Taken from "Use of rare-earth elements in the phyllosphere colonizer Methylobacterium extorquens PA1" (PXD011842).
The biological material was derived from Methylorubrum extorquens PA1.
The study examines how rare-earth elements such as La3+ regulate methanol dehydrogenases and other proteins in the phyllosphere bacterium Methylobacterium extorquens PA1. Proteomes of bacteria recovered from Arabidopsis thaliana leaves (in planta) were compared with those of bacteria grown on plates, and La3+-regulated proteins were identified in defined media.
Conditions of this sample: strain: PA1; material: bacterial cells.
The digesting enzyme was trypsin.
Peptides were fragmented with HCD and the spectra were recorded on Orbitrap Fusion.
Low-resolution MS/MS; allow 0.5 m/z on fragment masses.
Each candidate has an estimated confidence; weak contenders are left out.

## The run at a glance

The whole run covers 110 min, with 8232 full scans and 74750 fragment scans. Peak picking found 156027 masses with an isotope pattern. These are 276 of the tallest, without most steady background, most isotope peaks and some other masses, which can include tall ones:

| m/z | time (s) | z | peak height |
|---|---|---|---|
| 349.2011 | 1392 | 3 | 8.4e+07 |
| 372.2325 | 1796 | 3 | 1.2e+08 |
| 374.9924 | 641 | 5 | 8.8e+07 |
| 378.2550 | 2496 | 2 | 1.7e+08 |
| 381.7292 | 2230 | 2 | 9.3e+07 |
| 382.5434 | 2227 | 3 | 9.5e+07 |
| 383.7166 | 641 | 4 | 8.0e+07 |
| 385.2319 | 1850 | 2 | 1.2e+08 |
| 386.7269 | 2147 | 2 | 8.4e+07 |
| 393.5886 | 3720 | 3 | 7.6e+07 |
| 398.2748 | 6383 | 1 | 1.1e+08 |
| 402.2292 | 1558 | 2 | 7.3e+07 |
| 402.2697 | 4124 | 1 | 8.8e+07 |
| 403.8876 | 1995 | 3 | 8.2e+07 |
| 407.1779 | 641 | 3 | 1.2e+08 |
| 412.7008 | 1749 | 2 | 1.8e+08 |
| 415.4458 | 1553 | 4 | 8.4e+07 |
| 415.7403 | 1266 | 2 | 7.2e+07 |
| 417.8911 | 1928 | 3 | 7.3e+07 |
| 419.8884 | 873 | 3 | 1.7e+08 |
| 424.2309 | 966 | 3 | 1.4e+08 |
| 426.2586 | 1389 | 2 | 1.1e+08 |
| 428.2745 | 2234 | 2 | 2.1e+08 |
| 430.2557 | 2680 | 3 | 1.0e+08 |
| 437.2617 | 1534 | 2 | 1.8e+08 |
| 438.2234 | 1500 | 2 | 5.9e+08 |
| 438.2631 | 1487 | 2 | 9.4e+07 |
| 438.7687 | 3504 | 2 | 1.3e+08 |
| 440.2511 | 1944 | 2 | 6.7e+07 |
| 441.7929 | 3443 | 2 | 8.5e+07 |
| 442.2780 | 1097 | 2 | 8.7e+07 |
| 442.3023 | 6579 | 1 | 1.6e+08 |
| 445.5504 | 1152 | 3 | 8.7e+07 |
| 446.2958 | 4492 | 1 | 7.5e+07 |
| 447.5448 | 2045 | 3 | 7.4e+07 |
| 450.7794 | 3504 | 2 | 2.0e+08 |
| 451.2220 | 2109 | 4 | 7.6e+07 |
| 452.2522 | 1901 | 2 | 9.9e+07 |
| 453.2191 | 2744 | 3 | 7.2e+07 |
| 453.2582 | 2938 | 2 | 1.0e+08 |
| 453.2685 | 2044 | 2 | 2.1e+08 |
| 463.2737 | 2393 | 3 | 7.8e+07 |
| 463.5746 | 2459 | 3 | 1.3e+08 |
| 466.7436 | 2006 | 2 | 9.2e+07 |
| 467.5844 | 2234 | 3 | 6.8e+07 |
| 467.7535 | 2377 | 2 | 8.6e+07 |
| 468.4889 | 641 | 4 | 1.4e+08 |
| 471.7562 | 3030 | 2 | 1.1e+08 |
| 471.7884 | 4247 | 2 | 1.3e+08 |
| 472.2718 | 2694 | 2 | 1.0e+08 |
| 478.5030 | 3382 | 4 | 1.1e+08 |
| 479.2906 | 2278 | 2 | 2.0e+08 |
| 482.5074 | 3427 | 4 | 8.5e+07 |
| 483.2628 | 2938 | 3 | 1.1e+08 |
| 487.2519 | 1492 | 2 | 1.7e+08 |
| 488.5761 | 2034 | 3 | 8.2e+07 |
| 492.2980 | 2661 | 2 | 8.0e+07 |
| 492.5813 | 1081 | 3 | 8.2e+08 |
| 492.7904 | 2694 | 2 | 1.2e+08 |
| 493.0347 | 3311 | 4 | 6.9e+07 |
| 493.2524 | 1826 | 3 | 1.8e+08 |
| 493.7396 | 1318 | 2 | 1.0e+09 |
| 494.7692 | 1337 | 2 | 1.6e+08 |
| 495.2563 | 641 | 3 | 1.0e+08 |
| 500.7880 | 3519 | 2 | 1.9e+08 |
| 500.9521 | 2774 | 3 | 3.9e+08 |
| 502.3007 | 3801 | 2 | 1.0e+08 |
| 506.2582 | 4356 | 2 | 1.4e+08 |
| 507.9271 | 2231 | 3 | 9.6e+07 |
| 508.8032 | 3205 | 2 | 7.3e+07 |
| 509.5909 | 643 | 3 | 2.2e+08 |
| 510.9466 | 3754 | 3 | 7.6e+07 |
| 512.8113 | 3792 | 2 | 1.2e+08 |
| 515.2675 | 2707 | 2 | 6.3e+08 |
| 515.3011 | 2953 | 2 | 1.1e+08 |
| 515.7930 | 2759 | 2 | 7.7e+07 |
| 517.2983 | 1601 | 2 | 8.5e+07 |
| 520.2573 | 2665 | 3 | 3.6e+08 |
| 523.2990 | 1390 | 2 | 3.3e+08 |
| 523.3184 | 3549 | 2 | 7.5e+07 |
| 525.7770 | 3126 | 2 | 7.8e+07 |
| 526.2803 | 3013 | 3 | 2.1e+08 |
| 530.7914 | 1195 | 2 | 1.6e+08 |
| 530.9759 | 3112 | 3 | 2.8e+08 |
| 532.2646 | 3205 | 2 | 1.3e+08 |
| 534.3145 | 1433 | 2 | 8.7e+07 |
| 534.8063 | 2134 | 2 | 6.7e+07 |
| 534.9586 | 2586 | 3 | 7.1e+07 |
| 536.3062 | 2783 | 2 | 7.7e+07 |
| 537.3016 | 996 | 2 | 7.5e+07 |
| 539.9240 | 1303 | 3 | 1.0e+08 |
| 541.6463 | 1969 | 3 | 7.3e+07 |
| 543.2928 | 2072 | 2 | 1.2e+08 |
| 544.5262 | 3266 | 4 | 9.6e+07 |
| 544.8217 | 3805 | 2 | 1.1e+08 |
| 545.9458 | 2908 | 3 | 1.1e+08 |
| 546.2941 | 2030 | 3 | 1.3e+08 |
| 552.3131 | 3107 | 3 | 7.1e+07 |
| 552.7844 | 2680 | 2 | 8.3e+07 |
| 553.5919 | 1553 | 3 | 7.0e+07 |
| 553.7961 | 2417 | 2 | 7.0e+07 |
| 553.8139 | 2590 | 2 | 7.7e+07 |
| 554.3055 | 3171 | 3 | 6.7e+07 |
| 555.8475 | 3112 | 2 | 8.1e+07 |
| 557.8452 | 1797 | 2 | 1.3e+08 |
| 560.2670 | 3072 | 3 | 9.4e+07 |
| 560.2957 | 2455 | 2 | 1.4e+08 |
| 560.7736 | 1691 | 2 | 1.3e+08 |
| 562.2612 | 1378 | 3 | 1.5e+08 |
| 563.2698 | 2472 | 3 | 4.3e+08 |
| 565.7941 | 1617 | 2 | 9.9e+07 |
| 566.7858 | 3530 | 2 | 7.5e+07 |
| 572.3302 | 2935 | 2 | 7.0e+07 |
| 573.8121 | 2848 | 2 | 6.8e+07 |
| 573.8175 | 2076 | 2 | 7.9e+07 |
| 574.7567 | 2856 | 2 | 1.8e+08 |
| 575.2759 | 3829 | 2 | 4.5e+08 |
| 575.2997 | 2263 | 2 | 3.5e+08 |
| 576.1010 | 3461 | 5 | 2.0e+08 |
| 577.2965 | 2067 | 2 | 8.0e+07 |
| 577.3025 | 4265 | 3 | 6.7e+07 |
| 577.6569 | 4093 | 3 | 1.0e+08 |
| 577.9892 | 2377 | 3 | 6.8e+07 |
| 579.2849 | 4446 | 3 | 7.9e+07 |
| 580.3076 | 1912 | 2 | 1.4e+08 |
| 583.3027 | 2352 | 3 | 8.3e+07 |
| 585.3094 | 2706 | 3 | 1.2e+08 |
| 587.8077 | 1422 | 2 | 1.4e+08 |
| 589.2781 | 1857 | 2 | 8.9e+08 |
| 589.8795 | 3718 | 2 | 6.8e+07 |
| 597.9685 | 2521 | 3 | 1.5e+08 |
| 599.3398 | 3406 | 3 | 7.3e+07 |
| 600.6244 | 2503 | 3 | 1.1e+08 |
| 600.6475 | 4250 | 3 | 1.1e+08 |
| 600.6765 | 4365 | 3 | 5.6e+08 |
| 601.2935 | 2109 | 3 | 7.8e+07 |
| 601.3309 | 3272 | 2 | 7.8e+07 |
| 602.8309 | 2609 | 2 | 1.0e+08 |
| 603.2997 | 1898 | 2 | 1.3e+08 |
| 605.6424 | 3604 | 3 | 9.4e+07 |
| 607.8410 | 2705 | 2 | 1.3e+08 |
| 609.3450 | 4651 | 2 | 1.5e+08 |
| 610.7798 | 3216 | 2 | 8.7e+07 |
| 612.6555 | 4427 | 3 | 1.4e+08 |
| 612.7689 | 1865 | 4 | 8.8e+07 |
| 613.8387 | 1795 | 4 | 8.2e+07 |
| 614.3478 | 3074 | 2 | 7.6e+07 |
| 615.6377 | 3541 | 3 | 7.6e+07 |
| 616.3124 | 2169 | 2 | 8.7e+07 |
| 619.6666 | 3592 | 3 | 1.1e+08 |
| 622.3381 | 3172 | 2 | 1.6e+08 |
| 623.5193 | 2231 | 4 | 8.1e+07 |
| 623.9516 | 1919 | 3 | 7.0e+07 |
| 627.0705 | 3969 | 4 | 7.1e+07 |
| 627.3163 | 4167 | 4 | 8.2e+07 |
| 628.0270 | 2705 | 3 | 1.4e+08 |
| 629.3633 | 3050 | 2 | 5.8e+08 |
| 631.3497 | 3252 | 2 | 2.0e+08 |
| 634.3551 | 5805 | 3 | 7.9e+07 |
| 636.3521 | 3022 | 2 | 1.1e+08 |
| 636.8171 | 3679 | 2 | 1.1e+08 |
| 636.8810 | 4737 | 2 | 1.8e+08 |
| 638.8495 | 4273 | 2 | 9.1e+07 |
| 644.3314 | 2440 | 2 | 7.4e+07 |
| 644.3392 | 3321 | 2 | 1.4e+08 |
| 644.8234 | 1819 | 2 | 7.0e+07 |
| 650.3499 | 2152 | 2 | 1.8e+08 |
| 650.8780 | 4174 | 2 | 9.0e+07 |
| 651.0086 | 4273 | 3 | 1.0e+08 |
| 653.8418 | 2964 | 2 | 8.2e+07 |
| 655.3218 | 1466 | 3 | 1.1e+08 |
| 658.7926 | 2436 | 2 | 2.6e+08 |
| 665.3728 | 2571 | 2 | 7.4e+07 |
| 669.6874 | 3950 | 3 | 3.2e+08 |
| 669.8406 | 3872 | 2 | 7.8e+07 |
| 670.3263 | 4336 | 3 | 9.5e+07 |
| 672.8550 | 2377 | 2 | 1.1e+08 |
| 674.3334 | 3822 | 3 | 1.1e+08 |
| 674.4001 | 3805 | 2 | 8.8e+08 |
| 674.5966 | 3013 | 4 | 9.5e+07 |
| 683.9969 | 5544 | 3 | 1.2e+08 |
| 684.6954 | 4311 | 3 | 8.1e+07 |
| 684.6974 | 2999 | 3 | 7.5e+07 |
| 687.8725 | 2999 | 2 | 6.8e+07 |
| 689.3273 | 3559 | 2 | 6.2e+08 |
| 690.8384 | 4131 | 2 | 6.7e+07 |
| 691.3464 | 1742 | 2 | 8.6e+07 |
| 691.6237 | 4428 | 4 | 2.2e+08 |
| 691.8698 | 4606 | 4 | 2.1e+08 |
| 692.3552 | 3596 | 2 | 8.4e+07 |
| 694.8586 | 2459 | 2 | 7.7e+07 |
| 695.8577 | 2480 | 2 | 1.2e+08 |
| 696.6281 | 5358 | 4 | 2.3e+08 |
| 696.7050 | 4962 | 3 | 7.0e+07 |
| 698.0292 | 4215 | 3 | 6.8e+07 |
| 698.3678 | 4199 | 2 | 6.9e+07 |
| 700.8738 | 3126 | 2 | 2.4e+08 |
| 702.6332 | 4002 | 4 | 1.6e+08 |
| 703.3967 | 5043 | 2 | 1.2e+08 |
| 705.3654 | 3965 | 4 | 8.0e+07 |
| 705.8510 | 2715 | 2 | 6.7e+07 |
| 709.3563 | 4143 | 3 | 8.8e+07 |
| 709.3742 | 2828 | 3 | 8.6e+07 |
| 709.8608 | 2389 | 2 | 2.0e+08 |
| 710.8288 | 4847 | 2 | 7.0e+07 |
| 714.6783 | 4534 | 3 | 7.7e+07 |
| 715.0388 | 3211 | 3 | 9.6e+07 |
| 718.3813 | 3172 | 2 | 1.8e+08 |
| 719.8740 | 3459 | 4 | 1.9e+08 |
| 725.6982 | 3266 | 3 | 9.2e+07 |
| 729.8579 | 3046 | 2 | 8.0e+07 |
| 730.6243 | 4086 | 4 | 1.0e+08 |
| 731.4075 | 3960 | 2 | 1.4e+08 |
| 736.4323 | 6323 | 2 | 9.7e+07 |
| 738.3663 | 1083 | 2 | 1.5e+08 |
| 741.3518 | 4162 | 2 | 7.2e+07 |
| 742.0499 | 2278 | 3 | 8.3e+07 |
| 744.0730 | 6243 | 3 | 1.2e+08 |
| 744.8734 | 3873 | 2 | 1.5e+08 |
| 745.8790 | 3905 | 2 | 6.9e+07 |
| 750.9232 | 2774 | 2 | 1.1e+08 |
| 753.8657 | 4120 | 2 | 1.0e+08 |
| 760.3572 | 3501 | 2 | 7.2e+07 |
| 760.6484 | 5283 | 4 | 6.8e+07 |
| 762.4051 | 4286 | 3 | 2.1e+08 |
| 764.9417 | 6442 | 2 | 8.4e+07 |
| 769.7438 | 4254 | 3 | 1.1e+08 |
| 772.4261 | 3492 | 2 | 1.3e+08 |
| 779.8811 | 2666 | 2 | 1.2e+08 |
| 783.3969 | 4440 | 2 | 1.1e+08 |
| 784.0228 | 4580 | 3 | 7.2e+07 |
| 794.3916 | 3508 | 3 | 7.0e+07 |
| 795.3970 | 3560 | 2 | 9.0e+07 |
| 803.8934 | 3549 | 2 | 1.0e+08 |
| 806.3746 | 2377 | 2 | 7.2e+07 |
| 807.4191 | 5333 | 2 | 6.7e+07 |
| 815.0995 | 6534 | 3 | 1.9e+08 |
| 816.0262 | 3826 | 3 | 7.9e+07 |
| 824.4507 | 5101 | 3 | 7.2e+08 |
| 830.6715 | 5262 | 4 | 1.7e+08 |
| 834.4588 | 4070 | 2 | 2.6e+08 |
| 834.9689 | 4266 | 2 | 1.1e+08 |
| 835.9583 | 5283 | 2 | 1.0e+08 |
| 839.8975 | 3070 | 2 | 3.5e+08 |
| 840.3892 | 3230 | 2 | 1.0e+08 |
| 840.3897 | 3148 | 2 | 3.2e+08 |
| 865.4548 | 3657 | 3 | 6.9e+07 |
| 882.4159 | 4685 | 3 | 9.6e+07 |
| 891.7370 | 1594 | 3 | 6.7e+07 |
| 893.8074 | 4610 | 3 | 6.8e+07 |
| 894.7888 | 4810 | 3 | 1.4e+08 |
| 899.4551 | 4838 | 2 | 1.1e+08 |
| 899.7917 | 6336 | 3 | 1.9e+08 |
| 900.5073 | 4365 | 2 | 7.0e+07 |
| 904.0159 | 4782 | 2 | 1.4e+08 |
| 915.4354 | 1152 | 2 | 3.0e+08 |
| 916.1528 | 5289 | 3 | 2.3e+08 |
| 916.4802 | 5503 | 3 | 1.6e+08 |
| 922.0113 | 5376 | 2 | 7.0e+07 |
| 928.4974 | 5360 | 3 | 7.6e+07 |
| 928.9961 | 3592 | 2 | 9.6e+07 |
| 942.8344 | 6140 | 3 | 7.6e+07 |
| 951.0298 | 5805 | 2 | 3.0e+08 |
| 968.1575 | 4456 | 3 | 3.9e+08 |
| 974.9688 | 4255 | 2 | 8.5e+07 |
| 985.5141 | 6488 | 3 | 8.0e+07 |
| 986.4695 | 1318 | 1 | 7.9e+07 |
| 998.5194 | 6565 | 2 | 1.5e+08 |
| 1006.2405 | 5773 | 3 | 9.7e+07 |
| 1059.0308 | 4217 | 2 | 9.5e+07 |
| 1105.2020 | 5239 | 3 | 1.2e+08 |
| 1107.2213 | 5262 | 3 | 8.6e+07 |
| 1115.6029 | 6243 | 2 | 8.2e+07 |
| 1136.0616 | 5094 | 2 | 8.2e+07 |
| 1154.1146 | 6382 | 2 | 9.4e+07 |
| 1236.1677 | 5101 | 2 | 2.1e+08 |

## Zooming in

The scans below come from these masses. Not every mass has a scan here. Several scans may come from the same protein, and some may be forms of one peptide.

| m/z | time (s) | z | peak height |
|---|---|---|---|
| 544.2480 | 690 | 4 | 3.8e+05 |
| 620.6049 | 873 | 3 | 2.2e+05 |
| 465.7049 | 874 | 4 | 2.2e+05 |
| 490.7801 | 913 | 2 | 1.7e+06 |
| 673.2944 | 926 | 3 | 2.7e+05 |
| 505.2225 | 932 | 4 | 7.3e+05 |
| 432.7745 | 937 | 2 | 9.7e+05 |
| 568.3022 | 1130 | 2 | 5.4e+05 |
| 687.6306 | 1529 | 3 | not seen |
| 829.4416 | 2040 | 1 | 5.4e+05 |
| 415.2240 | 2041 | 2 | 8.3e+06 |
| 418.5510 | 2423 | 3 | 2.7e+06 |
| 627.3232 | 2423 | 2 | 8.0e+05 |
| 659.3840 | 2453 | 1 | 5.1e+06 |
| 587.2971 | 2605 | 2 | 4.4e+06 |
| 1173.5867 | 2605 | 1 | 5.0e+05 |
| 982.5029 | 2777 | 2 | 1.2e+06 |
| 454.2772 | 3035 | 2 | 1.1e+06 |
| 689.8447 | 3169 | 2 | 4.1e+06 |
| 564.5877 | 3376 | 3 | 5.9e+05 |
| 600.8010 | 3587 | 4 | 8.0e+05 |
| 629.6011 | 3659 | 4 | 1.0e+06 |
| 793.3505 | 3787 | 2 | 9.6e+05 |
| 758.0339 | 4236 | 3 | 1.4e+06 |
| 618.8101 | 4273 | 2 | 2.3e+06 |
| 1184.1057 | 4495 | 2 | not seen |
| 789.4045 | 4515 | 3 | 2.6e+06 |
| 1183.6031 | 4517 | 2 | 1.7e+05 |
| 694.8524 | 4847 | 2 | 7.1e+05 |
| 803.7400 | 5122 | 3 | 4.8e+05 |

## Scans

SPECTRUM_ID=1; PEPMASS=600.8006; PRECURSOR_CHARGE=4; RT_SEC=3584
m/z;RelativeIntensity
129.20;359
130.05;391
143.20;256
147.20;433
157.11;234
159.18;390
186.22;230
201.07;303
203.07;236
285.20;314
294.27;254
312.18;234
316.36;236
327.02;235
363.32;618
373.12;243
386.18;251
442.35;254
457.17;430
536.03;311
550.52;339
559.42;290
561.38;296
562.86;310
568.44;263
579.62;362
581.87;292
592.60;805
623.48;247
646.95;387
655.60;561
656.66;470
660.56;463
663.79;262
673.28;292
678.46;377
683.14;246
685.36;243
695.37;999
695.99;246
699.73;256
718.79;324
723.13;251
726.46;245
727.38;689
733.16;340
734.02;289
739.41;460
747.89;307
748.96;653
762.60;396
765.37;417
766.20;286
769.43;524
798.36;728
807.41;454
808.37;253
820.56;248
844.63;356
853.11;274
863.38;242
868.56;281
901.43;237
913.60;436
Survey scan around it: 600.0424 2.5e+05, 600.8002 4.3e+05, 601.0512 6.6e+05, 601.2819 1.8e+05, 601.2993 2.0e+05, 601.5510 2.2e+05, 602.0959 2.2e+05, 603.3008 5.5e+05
Peak annotations:
727.38  y(6)
655.60  y(10)++
807.41  b(7)
913.60  y(7)
147.20  y(1)
457.17  y(3)
159.18  immonium W
678.46  b(6)
129.20  y(1)-H2O
747.89  y(12)++
559.42  b(5)-H2O
853.11  y(14)-H2O++
568.44  y(4)-NH3
294.27  y(2)
808.37  b(7) isotope
Putative peptide: KTFVTTEVGQHQMWAAQYFK (confidence 0.99)

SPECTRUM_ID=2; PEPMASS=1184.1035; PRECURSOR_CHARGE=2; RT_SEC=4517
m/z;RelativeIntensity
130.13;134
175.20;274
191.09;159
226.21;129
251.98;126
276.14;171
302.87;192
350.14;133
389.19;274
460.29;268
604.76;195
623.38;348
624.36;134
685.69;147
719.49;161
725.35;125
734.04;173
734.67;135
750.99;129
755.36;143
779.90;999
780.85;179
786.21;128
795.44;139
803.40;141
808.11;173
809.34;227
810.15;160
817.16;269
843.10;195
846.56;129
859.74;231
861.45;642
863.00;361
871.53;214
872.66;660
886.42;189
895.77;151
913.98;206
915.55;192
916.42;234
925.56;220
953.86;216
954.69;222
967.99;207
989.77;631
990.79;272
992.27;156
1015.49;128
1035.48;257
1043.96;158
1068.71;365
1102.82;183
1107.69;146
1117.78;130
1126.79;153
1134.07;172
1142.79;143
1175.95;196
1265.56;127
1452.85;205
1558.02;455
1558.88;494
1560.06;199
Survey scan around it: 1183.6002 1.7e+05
Peak annotations:
779.90  y(14)++
872.66  y(15)++
861.45  y(7)
989.77  y(8) or y(17)++
1558.88  y(14) isotope
1558.02  y(14)
623.38  b(5)
389.19  b(3)
175.20  y(1)
460.29  b(4)
809.34  b(6)
1102.82  y(9)
276.14  b(2)
624.36  b(5) isotope
Putative peptide: DC(cam)LAYWPSGTIIKPQYAVQR with an M+1 precursor (confidence 0.99)

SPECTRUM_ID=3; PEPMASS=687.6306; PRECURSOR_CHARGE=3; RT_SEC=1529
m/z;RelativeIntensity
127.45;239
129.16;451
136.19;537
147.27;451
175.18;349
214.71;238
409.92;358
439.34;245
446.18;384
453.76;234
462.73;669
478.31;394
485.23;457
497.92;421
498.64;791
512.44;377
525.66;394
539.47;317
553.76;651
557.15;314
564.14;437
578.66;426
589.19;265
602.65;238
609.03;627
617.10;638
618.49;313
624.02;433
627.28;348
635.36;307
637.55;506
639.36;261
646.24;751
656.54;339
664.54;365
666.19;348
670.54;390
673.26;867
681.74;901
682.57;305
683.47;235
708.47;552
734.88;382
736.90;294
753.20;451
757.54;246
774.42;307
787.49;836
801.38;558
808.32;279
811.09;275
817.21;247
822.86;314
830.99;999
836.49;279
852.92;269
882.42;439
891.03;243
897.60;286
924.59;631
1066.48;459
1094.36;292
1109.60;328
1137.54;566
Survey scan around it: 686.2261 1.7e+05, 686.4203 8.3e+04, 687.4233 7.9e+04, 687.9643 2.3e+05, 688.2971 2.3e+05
Peak annotations:
681.74  p-H2O+++
673.26  b(6)
787.49  y(6)
498.64  y(8)++
924.59  y(7)
1137.54  b(10)
136.19  immonium Y
1066.48  b(9)
175.18  y(1)
627.28  y(5)
774.42  b(7)
439.34  y(3)
Putative peptide: (carb)-ASRGEETYEAHC(cam)TSTYR (confidence 0.50)

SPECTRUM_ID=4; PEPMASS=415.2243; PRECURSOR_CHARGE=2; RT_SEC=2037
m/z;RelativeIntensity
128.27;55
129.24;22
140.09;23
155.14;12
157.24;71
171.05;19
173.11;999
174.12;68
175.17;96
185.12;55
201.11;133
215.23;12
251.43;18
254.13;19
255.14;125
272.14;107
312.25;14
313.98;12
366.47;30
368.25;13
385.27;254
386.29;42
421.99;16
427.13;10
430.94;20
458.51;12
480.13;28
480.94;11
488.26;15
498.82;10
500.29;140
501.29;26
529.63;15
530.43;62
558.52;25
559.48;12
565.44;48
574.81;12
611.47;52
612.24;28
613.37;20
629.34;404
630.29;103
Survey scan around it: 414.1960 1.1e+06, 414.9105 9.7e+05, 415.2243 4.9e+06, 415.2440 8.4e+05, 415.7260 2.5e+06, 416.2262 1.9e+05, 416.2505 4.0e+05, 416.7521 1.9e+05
Peak annotations:
173.11  a(2)
629.34  y(5)
385.27  y(3)
500.29  y(4)
201.11  b(2)
255.14  y(2)-NH3
272.14  y(2)
630.29  y(5) isotope
175.17  y(1)
611.47  y(5)-H2O
386.29  y(3) isotope
501.29  y(4) isotope
Putative peptide: SIEDLPR (confidence 0.99)

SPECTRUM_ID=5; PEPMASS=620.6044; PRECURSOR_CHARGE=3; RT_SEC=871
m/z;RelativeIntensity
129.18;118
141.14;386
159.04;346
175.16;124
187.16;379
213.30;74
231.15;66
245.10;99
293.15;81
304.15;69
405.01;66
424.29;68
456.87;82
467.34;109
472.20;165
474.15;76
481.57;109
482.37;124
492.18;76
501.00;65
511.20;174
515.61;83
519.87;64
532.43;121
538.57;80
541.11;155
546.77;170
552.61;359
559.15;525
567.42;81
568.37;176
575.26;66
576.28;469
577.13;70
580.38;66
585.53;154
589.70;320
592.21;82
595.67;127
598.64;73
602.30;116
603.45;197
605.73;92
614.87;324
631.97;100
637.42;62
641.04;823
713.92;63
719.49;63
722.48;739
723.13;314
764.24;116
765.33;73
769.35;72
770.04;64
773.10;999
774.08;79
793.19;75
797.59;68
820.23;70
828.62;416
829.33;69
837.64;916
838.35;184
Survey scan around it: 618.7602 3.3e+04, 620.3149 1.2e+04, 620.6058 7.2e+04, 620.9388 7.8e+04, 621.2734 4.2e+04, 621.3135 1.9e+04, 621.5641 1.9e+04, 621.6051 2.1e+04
Peak annotations:
773.10  y(12)++
837.64  y(13)++
641.04  y(10)++
722.48  y(11)++
576.28  y(9)++
187.16  b(2)
159.04  a(2)
614.87  p-H2O+++
589.70  b(10)++
472.20  y(7)++
541.11  y(8)++
175.16  y(1)
631.97  y(10)-H2O++
567.42  y(9)-H2O++
580.38  b(5)
Putative peptide: GEETYEAHC(cam)TSTYRR (confidence 0.99)

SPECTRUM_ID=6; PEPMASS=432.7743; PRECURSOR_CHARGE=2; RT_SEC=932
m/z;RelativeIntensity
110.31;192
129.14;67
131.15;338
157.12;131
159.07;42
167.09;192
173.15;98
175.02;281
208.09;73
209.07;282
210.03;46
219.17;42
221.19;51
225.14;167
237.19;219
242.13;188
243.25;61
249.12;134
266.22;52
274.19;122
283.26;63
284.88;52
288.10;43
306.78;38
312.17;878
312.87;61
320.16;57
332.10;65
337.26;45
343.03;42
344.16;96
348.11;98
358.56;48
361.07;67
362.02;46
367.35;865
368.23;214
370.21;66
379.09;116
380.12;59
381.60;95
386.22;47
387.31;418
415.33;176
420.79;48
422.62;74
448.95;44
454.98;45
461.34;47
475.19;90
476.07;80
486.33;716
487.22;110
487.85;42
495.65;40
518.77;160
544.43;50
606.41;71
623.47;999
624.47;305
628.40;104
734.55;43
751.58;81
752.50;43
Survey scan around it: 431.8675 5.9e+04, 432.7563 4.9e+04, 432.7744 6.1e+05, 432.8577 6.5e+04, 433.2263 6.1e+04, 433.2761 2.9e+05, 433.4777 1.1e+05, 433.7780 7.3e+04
Peak annotations:
623.47  y(5)
312.17  y(5)++
486.33  y(4)
387.31  y(3)
624.47  y(5) isotope
175.02  y(1)
110.31  immonium H
242.13  b(2)
225.14  b(2)-NH3
157.12  y(1)-H2O
274.19  y(2)
379.09  b(3)
487.22  y(4) isotope
751.58  y(6)
606.41  y(5)-NH3
361.07  b(3)-H2O
370.21  y(3)-NH3
461.34  b(4)-NH3
752.50  y(6) isotope
Putative peptide: IQHVLVR (confidence 0.99)

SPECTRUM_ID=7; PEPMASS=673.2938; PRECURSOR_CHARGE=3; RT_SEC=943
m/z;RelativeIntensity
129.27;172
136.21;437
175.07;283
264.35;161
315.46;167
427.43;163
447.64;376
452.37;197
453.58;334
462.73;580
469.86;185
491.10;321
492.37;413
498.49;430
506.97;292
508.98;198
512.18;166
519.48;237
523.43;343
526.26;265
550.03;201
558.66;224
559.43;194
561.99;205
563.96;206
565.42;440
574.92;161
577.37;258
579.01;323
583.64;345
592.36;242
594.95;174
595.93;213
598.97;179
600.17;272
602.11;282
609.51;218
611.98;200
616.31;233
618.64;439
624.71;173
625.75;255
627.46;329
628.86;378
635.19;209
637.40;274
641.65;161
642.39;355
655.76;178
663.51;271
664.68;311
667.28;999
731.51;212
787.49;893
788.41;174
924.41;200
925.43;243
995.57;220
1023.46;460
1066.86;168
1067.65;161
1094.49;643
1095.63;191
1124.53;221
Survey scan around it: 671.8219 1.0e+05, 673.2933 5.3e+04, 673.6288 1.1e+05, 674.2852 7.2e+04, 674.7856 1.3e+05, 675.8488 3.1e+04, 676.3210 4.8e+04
Peak annotations:
667.28  p-H2O+++
787.49  y(6)
1094.49  b(10)
462.73  y(7)++
1023.46  b(9)
136.21  immonium Y
498.49  y(8)++
447.64  b(8)++
627.46  y(5)
175.07  y(1)
526.26  y(4)
616.31  b(11)++
1124.53  y(9)
995.57  y(8)
731.51  b(7)
924.41  y(7)
1095.63  b(10) isotope
788.41  y(6) isotope
512.18  b(9)++
Putative peptide: ASRGEETYEAHC(cam)TSTYR (confidence 0.99)

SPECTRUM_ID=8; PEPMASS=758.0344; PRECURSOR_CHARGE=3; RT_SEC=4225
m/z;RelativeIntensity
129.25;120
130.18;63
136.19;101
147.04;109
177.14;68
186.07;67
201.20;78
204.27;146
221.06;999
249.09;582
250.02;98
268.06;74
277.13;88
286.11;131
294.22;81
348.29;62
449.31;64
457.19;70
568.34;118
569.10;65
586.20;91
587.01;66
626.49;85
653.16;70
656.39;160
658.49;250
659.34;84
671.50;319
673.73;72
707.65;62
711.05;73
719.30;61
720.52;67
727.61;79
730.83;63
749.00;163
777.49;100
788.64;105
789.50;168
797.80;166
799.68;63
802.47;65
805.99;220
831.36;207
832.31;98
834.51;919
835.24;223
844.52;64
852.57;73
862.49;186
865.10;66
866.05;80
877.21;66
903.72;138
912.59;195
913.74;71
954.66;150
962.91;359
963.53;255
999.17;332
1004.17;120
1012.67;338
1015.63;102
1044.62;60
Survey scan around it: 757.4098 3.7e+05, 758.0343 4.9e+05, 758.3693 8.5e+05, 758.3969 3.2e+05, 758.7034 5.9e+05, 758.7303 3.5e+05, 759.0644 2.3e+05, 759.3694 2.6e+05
Peak annotations:
221.06  a(2)
249.09  b(2)
962.91  y(16)++
1012.67  y(17)++
671.50  b(12)-H2O++
963.53  b(9)
835.24  b(8) or b(15)-H2O++
912.59  y(15)++
797.80  y(13)++
656.39  y(5)
568.34  y(4)-NH3
147.04  y(1)
136.19  immonium Y
277.13  y(2)-NH3
294.22  y(2)
449.31  b(4)
844.52  b(15)++
348.29  b(3)
719.30  y(11)++
1044.62  y(8)
Putative peptide: TFVTTEVGQHQMWAAQYFK (confidence 0.99)

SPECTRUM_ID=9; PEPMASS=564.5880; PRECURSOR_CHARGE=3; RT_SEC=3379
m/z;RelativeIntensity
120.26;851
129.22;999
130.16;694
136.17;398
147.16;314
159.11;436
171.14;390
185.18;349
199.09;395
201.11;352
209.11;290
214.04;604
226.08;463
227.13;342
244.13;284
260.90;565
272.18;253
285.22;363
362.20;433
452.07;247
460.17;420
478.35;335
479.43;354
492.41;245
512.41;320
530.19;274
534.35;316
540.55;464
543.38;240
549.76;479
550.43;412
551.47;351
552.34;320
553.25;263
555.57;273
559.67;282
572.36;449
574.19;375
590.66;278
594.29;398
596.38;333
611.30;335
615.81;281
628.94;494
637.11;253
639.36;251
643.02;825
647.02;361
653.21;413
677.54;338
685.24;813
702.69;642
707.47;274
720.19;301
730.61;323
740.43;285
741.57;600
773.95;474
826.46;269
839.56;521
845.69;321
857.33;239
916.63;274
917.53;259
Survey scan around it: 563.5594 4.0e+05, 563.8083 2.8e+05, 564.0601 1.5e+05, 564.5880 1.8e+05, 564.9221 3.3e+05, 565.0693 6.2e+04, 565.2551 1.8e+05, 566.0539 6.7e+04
Peak annotations:
120.26  immonium F
643.02  b(10)++
685.24  y(10)++
549.76  b(9)++
159.11  immonium W
362.20  b(6)++
594.29  y(4)
147.16  y(1)
209.11  b(2)
244.13  y(2)-NH3
707.47  b(11)-H2O++
452.07  b(4)
492.41  b(8)++
Putative peptide: (pyro)-QPDKDRMEDWFNK (confidence 0.99)

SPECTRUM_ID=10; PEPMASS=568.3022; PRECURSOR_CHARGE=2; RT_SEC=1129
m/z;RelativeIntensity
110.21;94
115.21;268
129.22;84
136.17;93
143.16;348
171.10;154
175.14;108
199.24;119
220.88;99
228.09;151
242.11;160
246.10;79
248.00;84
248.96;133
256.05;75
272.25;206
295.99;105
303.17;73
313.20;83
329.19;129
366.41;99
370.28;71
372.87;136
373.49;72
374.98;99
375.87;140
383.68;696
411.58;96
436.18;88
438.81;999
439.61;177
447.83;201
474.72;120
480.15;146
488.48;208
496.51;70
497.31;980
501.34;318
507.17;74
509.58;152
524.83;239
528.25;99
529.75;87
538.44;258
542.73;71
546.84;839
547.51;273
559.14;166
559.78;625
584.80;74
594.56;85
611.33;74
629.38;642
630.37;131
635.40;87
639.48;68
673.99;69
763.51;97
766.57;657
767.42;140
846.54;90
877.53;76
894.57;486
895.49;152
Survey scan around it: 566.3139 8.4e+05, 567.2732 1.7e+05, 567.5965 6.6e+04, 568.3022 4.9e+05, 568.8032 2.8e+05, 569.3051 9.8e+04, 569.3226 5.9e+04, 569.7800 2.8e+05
Peak annotations:
497.31  y(8)++
383.68  y(6)++
766.57  y(6)
629.38  y(5)
559.78  p-H2O++
894.57  y(7)
143.16  b(1)
501.34  y(4)
115.21  a(1)
272.25  y(2)
447.83  y(7)++
895.49  y(7) isotope
767.42  y(6) isotope
630.37  y(5) isotope
175.14  y(1)
763.51  b(6)
110.21  immonium H
846.54  b(7)-H2O
635.40  b(5)
877.53  y(7)-NH3
611.33  y(5)-H2O
370.28  b(3)
Putative peptide: (carb)-VVQHQQTPR (confidence 0.85)

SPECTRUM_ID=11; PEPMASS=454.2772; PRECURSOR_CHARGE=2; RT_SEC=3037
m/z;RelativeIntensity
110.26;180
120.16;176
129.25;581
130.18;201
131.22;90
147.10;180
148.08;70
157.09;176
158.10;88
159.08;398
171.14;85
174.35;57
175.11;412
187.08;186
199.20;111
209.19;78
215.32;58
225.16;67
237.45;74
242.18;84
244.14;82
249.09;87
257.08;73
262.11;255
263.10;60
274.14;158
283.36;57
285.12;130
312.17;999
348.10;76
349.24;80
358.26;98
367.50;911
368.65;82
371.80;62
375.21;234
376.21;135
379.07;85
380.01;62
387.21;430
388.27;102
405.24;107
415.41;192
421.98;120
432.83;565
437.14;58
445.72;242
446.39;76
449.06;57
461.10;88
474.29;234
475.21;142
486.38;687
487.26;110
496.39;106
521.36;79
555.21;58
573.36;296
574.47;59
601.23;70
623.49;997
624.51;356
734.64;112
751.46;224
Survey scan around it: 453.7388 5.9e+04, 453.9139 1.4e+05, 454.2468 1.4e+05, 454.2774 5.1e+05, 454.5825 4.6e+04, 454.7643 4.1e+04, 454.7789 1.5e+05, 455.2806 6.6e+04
Against scan 6, the neutral mass is about 43.01 Da heavier. Recurring here: that scan's y(1), y(2), y(3), y(4), y(5), y(5)++ and y(6). Moved by the same mass: that scan's b(2) to 285.12.
Peak annotations:
312.17  y(5)++
623.49  y(5)
367.50  b(6)++
486.38  y(4)
387.21  y(3)
175.11  y(1)
624.51  y(5) isotope
751.46  y(6)
157.09  b(1)
274.14  y(2)
285.12  b(2)
487.26  y(4) isotope
405.24  b(3)-NH3
388.27  y(3) isotope
521.36  b(4)
Putative peptide: (carb)-IQHVLVR (confidence 0.90)

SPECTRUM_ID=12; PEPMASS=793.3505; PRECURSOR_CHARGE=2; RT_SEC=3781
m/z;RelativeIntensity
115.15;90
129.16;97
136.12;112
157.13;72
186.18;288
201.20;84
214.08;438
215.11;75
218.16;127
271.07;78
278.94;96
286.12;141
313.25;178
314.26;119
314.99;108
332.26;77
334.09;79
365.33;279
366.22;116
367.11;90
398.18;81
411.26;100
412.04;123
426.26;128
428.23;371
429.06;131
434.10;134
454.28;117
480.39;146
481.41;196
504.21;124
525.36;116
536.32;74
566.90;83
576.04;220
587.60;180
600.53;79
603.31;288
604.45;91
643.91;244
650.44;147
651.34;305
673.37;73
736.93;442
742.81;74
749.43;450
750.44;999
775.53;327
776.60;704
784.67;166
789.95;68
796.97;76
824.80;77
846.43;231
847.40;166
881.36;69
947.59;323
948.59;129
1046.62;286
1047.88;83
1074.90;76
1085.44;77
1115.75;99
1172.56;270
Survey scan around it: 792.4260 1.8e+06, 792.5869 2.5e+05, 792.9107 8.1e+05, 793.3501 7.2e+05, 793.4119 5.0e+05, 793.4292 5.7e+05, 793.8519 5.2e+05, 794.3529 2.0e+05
Peak annotations: none
Putative peptide: unassigned

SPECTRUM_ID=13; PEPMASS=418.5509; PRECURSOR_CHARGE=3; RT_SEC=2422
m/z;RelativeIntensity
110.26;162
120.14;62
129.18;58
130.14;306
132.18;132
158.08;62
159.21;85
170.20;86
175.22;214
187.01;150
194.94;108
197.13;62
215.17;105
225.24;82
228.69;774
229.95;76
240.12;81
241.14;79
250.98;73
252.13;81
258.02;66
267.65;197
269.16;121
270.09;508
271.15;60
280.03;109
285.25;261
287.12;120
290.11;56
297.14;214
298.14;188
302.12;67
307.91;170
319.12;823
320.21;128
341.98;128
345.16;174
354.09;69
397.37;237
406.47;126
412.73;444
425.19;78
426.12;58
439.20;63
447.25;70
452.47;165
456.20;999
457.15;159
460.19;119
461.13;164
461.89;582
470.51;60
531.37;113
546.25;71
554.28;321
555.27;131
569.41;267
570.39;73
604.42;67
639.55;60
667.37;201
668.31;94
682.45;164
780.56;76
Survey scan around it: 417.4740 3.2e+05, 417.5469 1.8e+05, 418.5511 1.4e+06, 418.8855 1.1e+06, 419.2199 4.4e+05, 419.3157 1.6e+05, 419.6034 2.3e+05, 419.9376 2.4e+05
Peak annotations:
456.20  y(4)
319.12  y(3)
412.73  p-H2O+++
554.28  b(4)-H2O or y(9)-H2O++
569.41  y(5)
285.25  y(5)++
175.22  y(1)
297.14  b(2)-H2O
667.37  b(5)-H2O
682.45  y(6)
110.26  immonium H
457.15  y(4) isotope
341.98  y(6)++
406.47  y(7)++
287.12  a(2)
531.37  b(9)-H2O++
668.31  b(5)-H2O isotope
159.21  immonium W
425.19  b(3)-H2O
570.39  y(5) isotope
302.12  y(3)-NH3
439.20  y(4)-NH3
470.51  y(8)++
Putative peptide: QWQELLHGSR (confidence 0.99)

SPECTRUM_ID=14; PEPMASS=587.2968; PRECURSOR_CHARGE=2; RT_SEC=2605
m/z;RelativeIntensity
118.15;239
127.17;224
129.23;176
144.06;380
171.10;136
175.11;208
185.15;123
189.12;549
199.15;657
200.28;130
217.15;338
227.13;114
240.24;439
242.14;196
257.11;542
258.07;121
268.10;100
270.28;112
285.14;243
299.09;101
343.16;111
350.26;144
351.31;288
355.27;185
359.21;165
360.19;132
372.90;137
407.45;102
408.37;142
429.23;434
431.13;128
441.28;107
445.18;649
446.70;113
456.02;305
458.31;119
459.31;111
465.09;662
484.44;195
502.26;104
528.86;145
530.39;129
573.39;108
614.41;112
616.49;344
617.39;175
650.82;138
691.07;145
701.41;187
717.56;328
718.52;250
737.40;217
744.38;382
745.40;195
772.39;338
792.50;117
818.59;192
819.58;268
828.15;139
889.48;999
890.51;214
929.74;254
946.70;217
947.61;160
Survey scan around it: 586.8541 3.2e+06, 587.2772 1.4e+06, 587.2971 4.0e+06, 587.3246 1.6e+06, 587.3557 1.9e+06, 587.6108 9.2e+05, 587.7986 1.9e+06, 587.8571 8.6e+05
Peak annotations:
889.48  y(8)
445.18  y(4)
257.11  a(3)
285.14  b(3)
890.51  y(8) isotope
175.11  y(1)
614.41  b(6)
268.10  b(3)-NH3
Putative peptide: QVGEVTDAAQR (confidence 0.90)

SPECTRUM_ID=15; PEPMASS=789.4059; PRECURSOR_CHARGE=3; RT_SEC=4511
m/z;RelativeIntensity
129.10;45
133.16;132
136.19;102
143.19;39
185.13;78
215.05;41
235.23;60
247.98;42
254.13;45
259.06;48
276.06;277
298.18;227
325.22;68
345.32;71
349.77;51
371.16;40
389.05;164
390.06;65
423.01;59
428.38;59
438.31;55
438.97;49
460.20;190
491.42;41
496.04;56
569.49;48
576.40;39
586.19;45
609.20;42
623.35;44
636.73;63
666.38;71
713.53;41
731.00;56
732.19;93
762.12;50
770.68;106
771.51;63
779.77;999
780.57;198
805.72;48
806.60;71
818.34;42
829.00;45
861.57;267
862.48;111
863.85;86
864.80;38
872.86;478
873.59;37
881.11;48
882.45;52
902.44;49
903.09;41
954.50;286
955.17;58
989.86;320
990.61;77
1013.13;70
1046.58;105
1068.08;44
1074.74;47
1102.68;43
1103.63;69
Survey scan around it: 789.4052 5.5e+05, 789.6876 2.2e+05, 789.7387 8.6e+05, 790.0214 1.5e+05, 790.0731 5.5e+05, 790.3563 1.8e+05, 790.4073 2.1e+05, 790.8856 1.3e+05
Peak annotations:
779.77  y(14)++
872.86  y(15)++
989.86  y(17)++
954.50  y(16)++
276.06  b(2)
861.57  y(7)
460.20  b(4)
389.05  b(3)
862.48  y(7) isotope
770.68  y(14)-H2O++
136.19  immonium Y
863.85  y(15)-H2O++ or y(15)-NH3++
731.00  y(13)++
623.35  b(5)
1102.68  y(9)
371.16  b(3)-H2O
Putative peptide: DC(cam)LAYWPSGTIIKPQYAVQR (confidence 0.99)

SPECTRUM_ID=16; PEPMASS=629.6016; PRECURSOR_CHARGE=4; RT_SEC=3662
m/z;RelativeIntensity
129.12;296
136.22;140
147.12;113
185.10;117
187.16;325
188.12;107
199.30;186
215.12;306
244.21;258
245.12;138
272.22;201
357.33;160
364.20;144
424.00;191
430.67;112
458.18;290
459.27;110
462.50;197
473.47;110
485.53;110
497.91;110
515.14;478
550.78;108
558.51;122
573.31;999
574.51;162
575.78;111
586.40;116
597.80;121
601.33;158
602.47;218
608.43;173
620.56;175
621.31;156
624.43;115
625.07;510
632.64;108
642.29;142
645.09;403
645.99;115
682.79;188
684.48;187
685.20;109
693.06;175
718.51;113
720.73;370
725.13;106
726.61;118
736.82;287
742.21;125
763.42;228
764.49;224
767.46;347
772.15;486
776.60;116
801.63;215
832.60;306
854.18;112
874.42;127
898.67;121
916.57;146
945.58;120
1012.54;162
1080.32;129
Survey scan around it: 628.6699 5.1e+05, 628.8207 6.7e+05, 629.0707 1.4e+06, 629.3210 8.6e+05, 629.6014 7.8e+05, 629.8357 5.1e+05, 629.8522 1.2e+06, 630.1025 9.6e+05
Peak annotations:
772.15  y(15)++
515.14  y(15)+++
720.73  b(20)+++
129.12  y(1)-H2O
736.82  y(14)++
244.21  y(2)
801.63  y(22)+++
462.50  y(13)+++
684.48  y(6)
693.06  y(13)++
1012.54  y(19)++
357.33  y(3)
916.57  b(17)++
364.20  b(3)
136.22  immonium Y
1080.32  b(20)++
874.42  b(7)
624.43  y(12)++
147.12  y(1)
Putative peptide: ILHEAFYVASHGRPGPVVIDLPK (confidence 0.99)

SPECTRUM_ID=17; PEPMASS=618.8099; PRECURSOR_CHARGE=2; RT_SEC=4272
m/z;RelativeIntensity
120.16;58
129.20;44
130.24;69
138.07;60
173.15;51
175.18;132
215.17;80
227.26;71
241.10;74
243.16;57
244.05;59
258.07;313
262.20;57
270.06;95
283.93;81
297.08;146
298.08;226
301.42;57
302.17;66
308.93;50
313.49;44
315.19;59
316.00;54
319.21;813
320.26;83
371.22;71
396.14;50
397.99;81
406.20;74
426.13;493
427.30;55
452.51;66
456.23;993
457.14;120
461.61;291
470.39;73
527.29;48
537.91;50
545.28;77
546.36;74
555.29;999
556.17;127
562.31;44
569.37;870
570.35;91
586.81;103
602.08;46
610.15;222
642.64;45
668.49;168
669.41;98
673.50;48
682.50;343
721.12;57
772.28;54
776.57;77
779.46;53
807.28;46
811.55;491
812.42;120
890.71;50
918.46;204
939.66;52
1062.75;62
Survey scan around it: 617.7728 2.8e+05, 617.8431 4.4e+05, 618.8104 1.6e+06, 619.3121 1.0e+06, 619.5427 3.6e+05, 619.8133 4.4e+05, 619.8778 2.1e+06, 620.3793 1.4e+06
Against scan 13, the neutral mass is about 17.03 Da lighter. The peaks in common include scan 13's y(1), y(3), y(4), y(5), y(6) and y(8)++.
Peak annotations:
555.29  b(4)
456.23  y(4)
569.37  y(5)
319.21  y(3)
426.13  b(3)
811.55  y(7)
682.50  y(6)
298.08  b(2)
610.15  p-H2O++
918.46  b(7)
668.49  b(5)
175.18  y(1)
556.17  b(4) isotope
457.14  y(4) isotope
812.42  y(7) isotope
270.06  a(2)
570.35  y(5) isotope
470.39  y(8)++
302.17  y(3)-NH3
262.20  y(2)
427.30  b(3) isotope
939.66  y(8)
527.29  a(4)
Putative peptide: (pyro)-QWQELLHGSR (confidence 0.99)

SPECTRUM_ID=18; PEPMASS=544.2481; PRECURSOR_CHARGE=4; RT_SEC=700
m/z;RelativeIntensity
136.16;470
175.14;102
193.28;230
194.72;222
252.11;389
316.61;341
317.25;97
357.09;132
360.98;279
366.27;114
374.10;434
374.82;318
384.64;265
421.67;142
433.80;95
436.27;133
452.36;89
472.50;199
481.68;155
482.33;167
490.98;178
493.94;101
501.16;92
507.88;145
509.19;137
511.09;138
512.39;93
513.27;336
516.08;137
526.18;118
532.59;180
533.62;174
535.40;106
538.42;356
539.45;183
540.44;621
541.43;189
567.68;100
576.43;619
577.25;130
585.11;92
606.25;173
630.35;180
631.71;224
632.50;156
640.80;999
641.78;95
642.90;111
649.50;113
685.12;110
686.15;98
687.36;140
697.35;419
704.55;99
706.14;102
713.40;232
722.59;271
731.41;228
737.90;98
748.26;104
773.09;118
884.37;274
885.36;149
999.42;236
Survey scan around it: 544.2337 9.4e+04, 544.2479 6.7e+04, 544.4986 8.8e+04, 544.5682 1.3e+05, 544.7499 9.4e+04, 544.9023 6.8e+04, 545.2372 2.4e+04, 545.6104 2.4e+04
Against scan 7, this peptide measures about 156.10 Da heavier. Recurring here: scan 7's b(7), b(9)++ and y(1). Moved by the same mass, divided by the ion's charge: scan 7's y(8)++ to 576.43 (y(9)++ here).
Peak annotations:
640.80  y(10)++
576.43  y(9)++
136.16  immonium Y
722.59  y(11)++
713.40  b(7)-H2O or y(11)-H2O++
731.41  b(7)
630.35  b(6)
773.09  y(12)++
366.27  b(7)++
175.14  y(1)
512.39  b(9)++
501.16  b(5)
Putative peptide: ASRGEETYEAHC(cam)TSTYRR (confidence 0.99)

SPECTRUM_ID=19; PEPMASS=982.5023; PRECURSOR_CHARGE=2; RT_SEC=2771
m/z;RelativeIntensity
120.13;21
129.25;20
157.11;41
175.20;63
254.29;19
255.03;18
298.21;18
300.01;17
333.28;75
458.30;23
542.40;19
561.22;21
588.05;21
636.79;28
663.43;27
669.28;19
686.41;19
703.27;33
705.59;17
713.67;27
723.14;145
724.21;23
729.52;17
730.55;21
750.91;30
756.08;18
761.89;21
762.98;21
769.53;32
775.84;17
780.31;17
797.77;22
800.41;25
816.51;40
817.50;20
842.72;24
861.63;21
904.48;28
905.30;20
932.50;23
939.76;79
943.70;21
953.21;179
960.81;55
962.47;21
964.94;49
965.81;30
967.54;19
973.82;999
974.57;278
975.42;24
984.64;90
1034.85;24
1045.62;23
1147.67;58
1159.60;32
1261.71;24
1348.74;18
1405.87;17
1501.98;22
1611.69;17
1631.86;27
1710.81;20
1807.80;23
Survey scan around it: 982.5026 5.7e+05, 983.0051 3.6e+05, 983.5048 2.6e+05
Peak annotations: none
Putative peptide: no reliable match

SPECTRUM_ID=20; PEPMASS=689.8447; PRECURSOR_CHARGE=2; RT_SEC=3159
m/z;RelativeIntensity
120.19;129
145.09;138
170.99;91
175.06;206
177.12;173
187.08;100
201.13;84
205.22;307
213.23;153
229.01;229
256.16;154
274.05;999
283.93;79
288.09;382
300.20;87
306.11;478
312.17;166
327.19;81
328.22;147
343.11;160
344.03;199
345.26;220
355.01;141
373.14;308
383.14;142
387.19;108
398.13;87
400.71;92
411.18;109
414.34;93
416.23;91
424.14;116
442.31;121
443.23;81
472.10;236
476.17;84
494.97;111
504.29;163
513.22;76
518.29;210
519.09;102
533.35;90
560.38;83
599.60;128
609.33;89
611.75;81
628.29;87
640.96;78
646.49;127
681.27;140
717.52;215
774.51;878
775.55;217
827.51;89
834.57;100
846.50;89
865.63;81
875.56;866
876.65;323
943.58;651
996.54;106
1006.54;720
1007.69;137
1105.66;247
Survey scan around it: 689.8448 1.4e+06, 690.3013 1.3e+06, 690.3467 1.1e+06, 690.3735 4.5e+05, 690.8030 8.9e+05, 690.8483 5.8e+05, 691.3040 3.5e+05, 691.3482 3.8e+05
Peak annotations:
274.05  b(3)
774.51  y(7)
875.56  y(8)
1006.54  y(9)
288.09  y(2)
876.65  y(8) isotope
373.14  b(4)
1105.66  y(10)
345.26  a(4)
775.55  y(7) isotope
717.52  y(6)
518.29  y(4)
175.06  y(1)
504.29  b(5)
256.16  b(3)-H2O
145.09  b(2)
1007.69  y(9) isotope
646.49  y(5)
387.19  y(3)
628.29  y(5)-H2O
476.17  a(5)
Putative peptide: SGEVMTGAQMVIR (confidence 0.99)

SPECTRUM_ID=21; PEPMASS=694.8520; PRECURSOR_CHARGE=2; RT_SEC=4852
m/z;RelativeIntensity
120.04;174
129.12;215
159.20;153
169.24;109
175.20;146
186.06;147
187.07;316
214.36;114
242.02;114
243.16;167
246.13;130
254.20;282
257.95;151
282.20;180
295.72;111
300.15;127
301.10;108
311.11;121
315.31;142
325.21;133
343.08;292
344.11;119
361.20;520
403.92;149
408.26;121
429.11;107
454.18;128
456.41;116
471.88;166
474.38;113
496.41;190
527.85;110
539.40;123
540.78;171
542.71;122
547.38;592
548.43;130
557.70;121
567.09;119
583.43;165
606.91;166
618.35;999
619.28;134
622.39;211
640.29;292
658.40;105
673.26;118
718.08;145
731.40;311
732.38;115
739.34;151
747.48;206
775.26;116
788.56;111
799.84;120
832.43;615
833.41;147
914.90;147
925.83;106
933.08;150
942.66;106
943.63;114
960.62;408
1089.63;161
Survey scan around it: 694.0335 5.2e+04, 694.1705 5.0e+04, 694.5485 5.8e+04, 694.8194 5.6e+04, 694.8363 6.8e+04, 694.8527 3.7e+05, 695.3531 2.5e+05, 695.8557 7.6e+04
Peak annotations: none
Putative peptide: unassigned

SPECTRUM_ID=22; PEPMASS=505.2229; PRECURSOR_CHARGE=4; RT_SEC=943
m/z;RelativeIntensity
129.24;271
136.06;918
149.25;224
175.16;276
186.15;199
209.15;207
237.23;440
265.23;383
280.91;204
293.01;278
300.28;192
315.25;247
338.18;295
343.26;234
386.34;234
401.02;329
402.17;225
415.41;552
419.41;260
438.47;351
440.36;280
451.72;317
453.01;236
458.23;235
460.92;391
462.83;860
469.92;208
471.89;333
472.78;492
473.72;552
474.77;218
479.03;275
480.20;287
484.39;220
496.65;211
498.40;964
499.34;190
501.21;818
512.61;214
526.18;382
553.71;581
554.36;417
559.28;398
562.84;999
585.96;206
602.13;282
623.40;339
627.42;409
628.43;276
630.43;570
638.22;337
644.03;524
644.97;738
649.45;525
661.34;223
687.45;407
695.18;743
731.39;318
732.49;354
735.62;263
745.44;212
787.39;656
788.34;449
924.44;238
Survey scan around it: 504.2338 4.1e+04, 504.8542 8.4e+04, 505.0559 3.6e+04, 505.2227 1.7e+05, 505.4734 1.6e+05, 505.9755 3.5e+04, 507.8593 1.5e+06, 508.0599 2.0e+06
The same neutral mass as scan 7, at another charge and at about the same time. Shared peaks include that scan's b(7), b(9)++, y(1), y(4), y(5), y(6) and y(7).
Peak annotations:
562.84  y(9)++
498.40  y(8)++ or b(13)+++
136.06  immonium Y
695.18  y(11)++
787.39  y(6)
630.43  b(6)
627.42  y(5)
526.18  y(4)
731.39  b(7)
338.18  y(2)
175.16  y(1)
315.25  b(3)
924.44  y(7)
512.61  b(9)++
Putative peptide: ASRGEETYEAHC(cam)TSTYR (confidence 0.99)

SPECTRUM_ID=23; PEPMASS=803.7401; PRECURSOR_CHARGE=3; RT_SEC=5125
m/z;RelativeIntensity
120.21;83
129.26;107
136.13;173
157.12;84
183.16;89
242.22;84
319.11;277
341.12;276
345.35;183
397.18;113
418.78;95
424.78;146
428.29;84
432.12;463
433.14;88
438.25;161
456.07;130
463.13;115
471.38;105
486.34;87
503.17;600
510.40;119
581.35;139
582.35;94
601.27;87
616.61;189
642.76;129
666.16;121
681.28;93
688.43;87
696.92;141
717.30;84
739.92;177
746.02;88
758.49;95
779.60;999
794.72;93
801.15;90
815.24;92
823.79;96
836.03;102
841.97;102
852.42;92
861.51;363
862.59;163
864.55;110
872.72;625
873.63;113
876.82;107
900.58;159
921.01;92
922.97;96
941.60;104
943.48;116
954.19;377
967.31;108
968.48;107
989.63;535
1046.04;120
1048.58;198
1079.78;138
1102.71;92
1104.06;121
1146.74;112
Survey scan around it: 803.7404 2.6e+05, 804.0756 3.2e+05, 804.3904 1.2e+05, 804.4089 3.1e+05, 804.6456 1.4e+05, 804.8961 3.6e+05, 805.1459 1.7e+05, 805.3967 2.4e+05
Against scan 15, this peptide measures about 43.00 Da heavier. Shared peaks include scan 15's y(7), y(9), y(14)++, y(15)++ and y(16)++. Shifted by that mass: scan 15's b(2) to 319.11, b(3) to 432.12, b(4) to 503.17.
Peak annotations:
779.60  y(14)++
872.72  y(15)++
503.17  b(4)
989.63  y(8) or y(17)++
432.12  b(3)
954.19  y(16)++
861.51  y(7)
319.11  b(2)
136.13  immonium Y
862.59  y(7) isotope
1046.04  y(18)++
1102.71  y(9)
852.42  b(6)
433.14  b(3) isotope
157.12  y(1)-H2O
Putative peptide: (carb)-DC(cam)LAYWPSGTIIKPQYAVQR (confidence 0.85)

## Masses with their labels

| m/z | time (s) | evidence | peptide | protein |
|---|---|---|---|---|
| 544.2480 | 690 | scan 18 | ASRGEETYEAHC(cam)TSTYRR | DUF4440 domain-containing protein (A0A2N9AIA5) |
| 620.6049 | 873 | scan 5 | GEETYEAHC(cam)TSTYRR | DUF4440 domain-containing protein (A0A2N9AIA5) |
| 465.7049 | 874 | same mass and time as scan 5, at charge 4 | GEETYEAHC(cam)TSTYRR | DUF4440 domain-containing protein (A0A2N9AIA5) |
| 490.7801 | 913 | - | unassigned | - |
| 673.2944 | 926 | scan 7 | ASRGEETYEAHC(cam)TSTYR | DUF4440 domain-containing protein (A0A2N9AIA5) |
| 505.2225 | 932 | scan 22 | ASRGEETYEAHC(cam)TSTYR | DUF4440 domain-containing protein (A0A2N9AIA5) |
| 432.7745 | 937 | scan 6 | IQHVLVR | Acetolactate synthase (A0AAX3WHF4) |
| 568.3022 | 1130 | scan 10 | (carb)-VVQHQQTPR | DUF4440 domain-containing protein (A0A2N9AIA5) |
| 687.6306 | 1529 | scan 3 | (carb)-ASRGEETYEAHC(cam)TSTYR (uncertain) | DUF4440 domain-containing protein (A0A2N9AIA5), if the peptide is right |
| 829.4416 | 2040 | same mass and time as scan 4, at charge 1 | SIEDLPR | Acetolactate synthase (A0AAX3WHF4) |
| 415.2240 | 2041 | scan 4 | SIEDLPR | Acetolactate synthase (A0AAX3WHF4) |
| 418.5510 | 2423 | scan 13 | QWQELLHGSR | Acetolactate synthase (A0AAX3WHF4) |
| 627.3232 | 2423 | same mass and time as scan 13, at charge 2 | QWQELLHGSR | Acetolactate synthase (A0AAX3WHF4) |
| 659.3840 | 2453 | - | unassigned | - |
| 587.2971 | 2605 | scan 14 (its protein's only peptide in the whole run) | QVGEVTDAAQR | Antitoxin (B7L378) (rests on one peptide) |
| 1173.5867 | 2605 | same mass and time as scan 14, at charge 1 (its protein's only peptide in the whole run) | QVGEVTDAAQR | Antitoxin (B7L378) (rests on one peptide) |
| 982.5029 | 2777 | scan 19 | unassigned | - |
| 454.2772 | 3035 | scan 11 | (carb)-IQHVLVR | Acetolactate synthase (A0AAX3WHF4) |
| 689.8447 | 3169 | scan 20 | SGEVMTGAQMVIR | Acetolactate synthase (A0AAX3WHF4) |
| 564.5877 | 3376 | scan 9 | (pyro)-QPDKDRMEDWFNK | Acetolactate synthase (A0AAX3WHF4) |
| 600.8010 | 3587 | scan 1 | KTFVTTEVGQHQMWAAQYFK | Acetolactate synthase (A0AAX3WHF4) |
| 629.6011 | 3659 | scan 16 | ILHEAFYVASHGRPGPVVIDLPK | Acetolactate synthase (A0AAX3WHF4) |
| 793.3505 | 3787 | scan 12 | unassigned | - |
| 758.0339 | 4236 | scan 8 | TFVTTEVGQHQMWAAQYFK | Acetolactate synthase (A0AAX3WHF4) |
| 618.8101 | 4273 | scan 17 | (pyro)-QWQELLHGSR | Acetolactate synthase (A0AAX3WHF4) |
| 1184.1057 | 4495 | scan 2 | DC(cam)LAYWPSGTIIKPQYAVQR with an M+1 precursor | Acetolactate synthase (A0AAX3WHF4) |
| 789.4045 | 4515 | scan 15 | DC(cam)LAYWPSGTIIKPQYAVQR | Acetolactate synthase (A0AAX3WHF4) |
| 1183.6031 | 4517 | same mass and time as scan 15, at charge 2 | DC(cam)LAYWPSGTIIKPQYAVQR | Acetolactate synthase (A0AAX3WHF4) |
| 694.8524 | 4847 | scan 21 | unassigned | - |
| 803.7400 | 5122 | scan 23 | (carb)-DC(cam)LAYWPSGTIIKPQYAVQR | Acetolactate synthase (A0AAX3WHF4) |

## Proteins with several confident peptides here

- Scans 1, 2, 4, 6, 8, 9, 11, 13, 15, 16, 17, 20 and 23: 9 peptides of Acetolactate synthase (KEC54_27820, A0AAX3WHF4, Methylorubrum extorquens). These scans cover residues 2-14, 45-51, 136-165, 343-355, 363-382, 391-410 and 486-495 of its 591 residues.
- Scans 5, 7, 10, 18 and 22: 4 peptides of DUF4440 domain-containing protein (TK0001_0502, A0A2N9AIA5, Methylorubrum extorquens). These scans cover residues 81-98 and 106-114 of its 124 residues. Scan 3 may belong here too.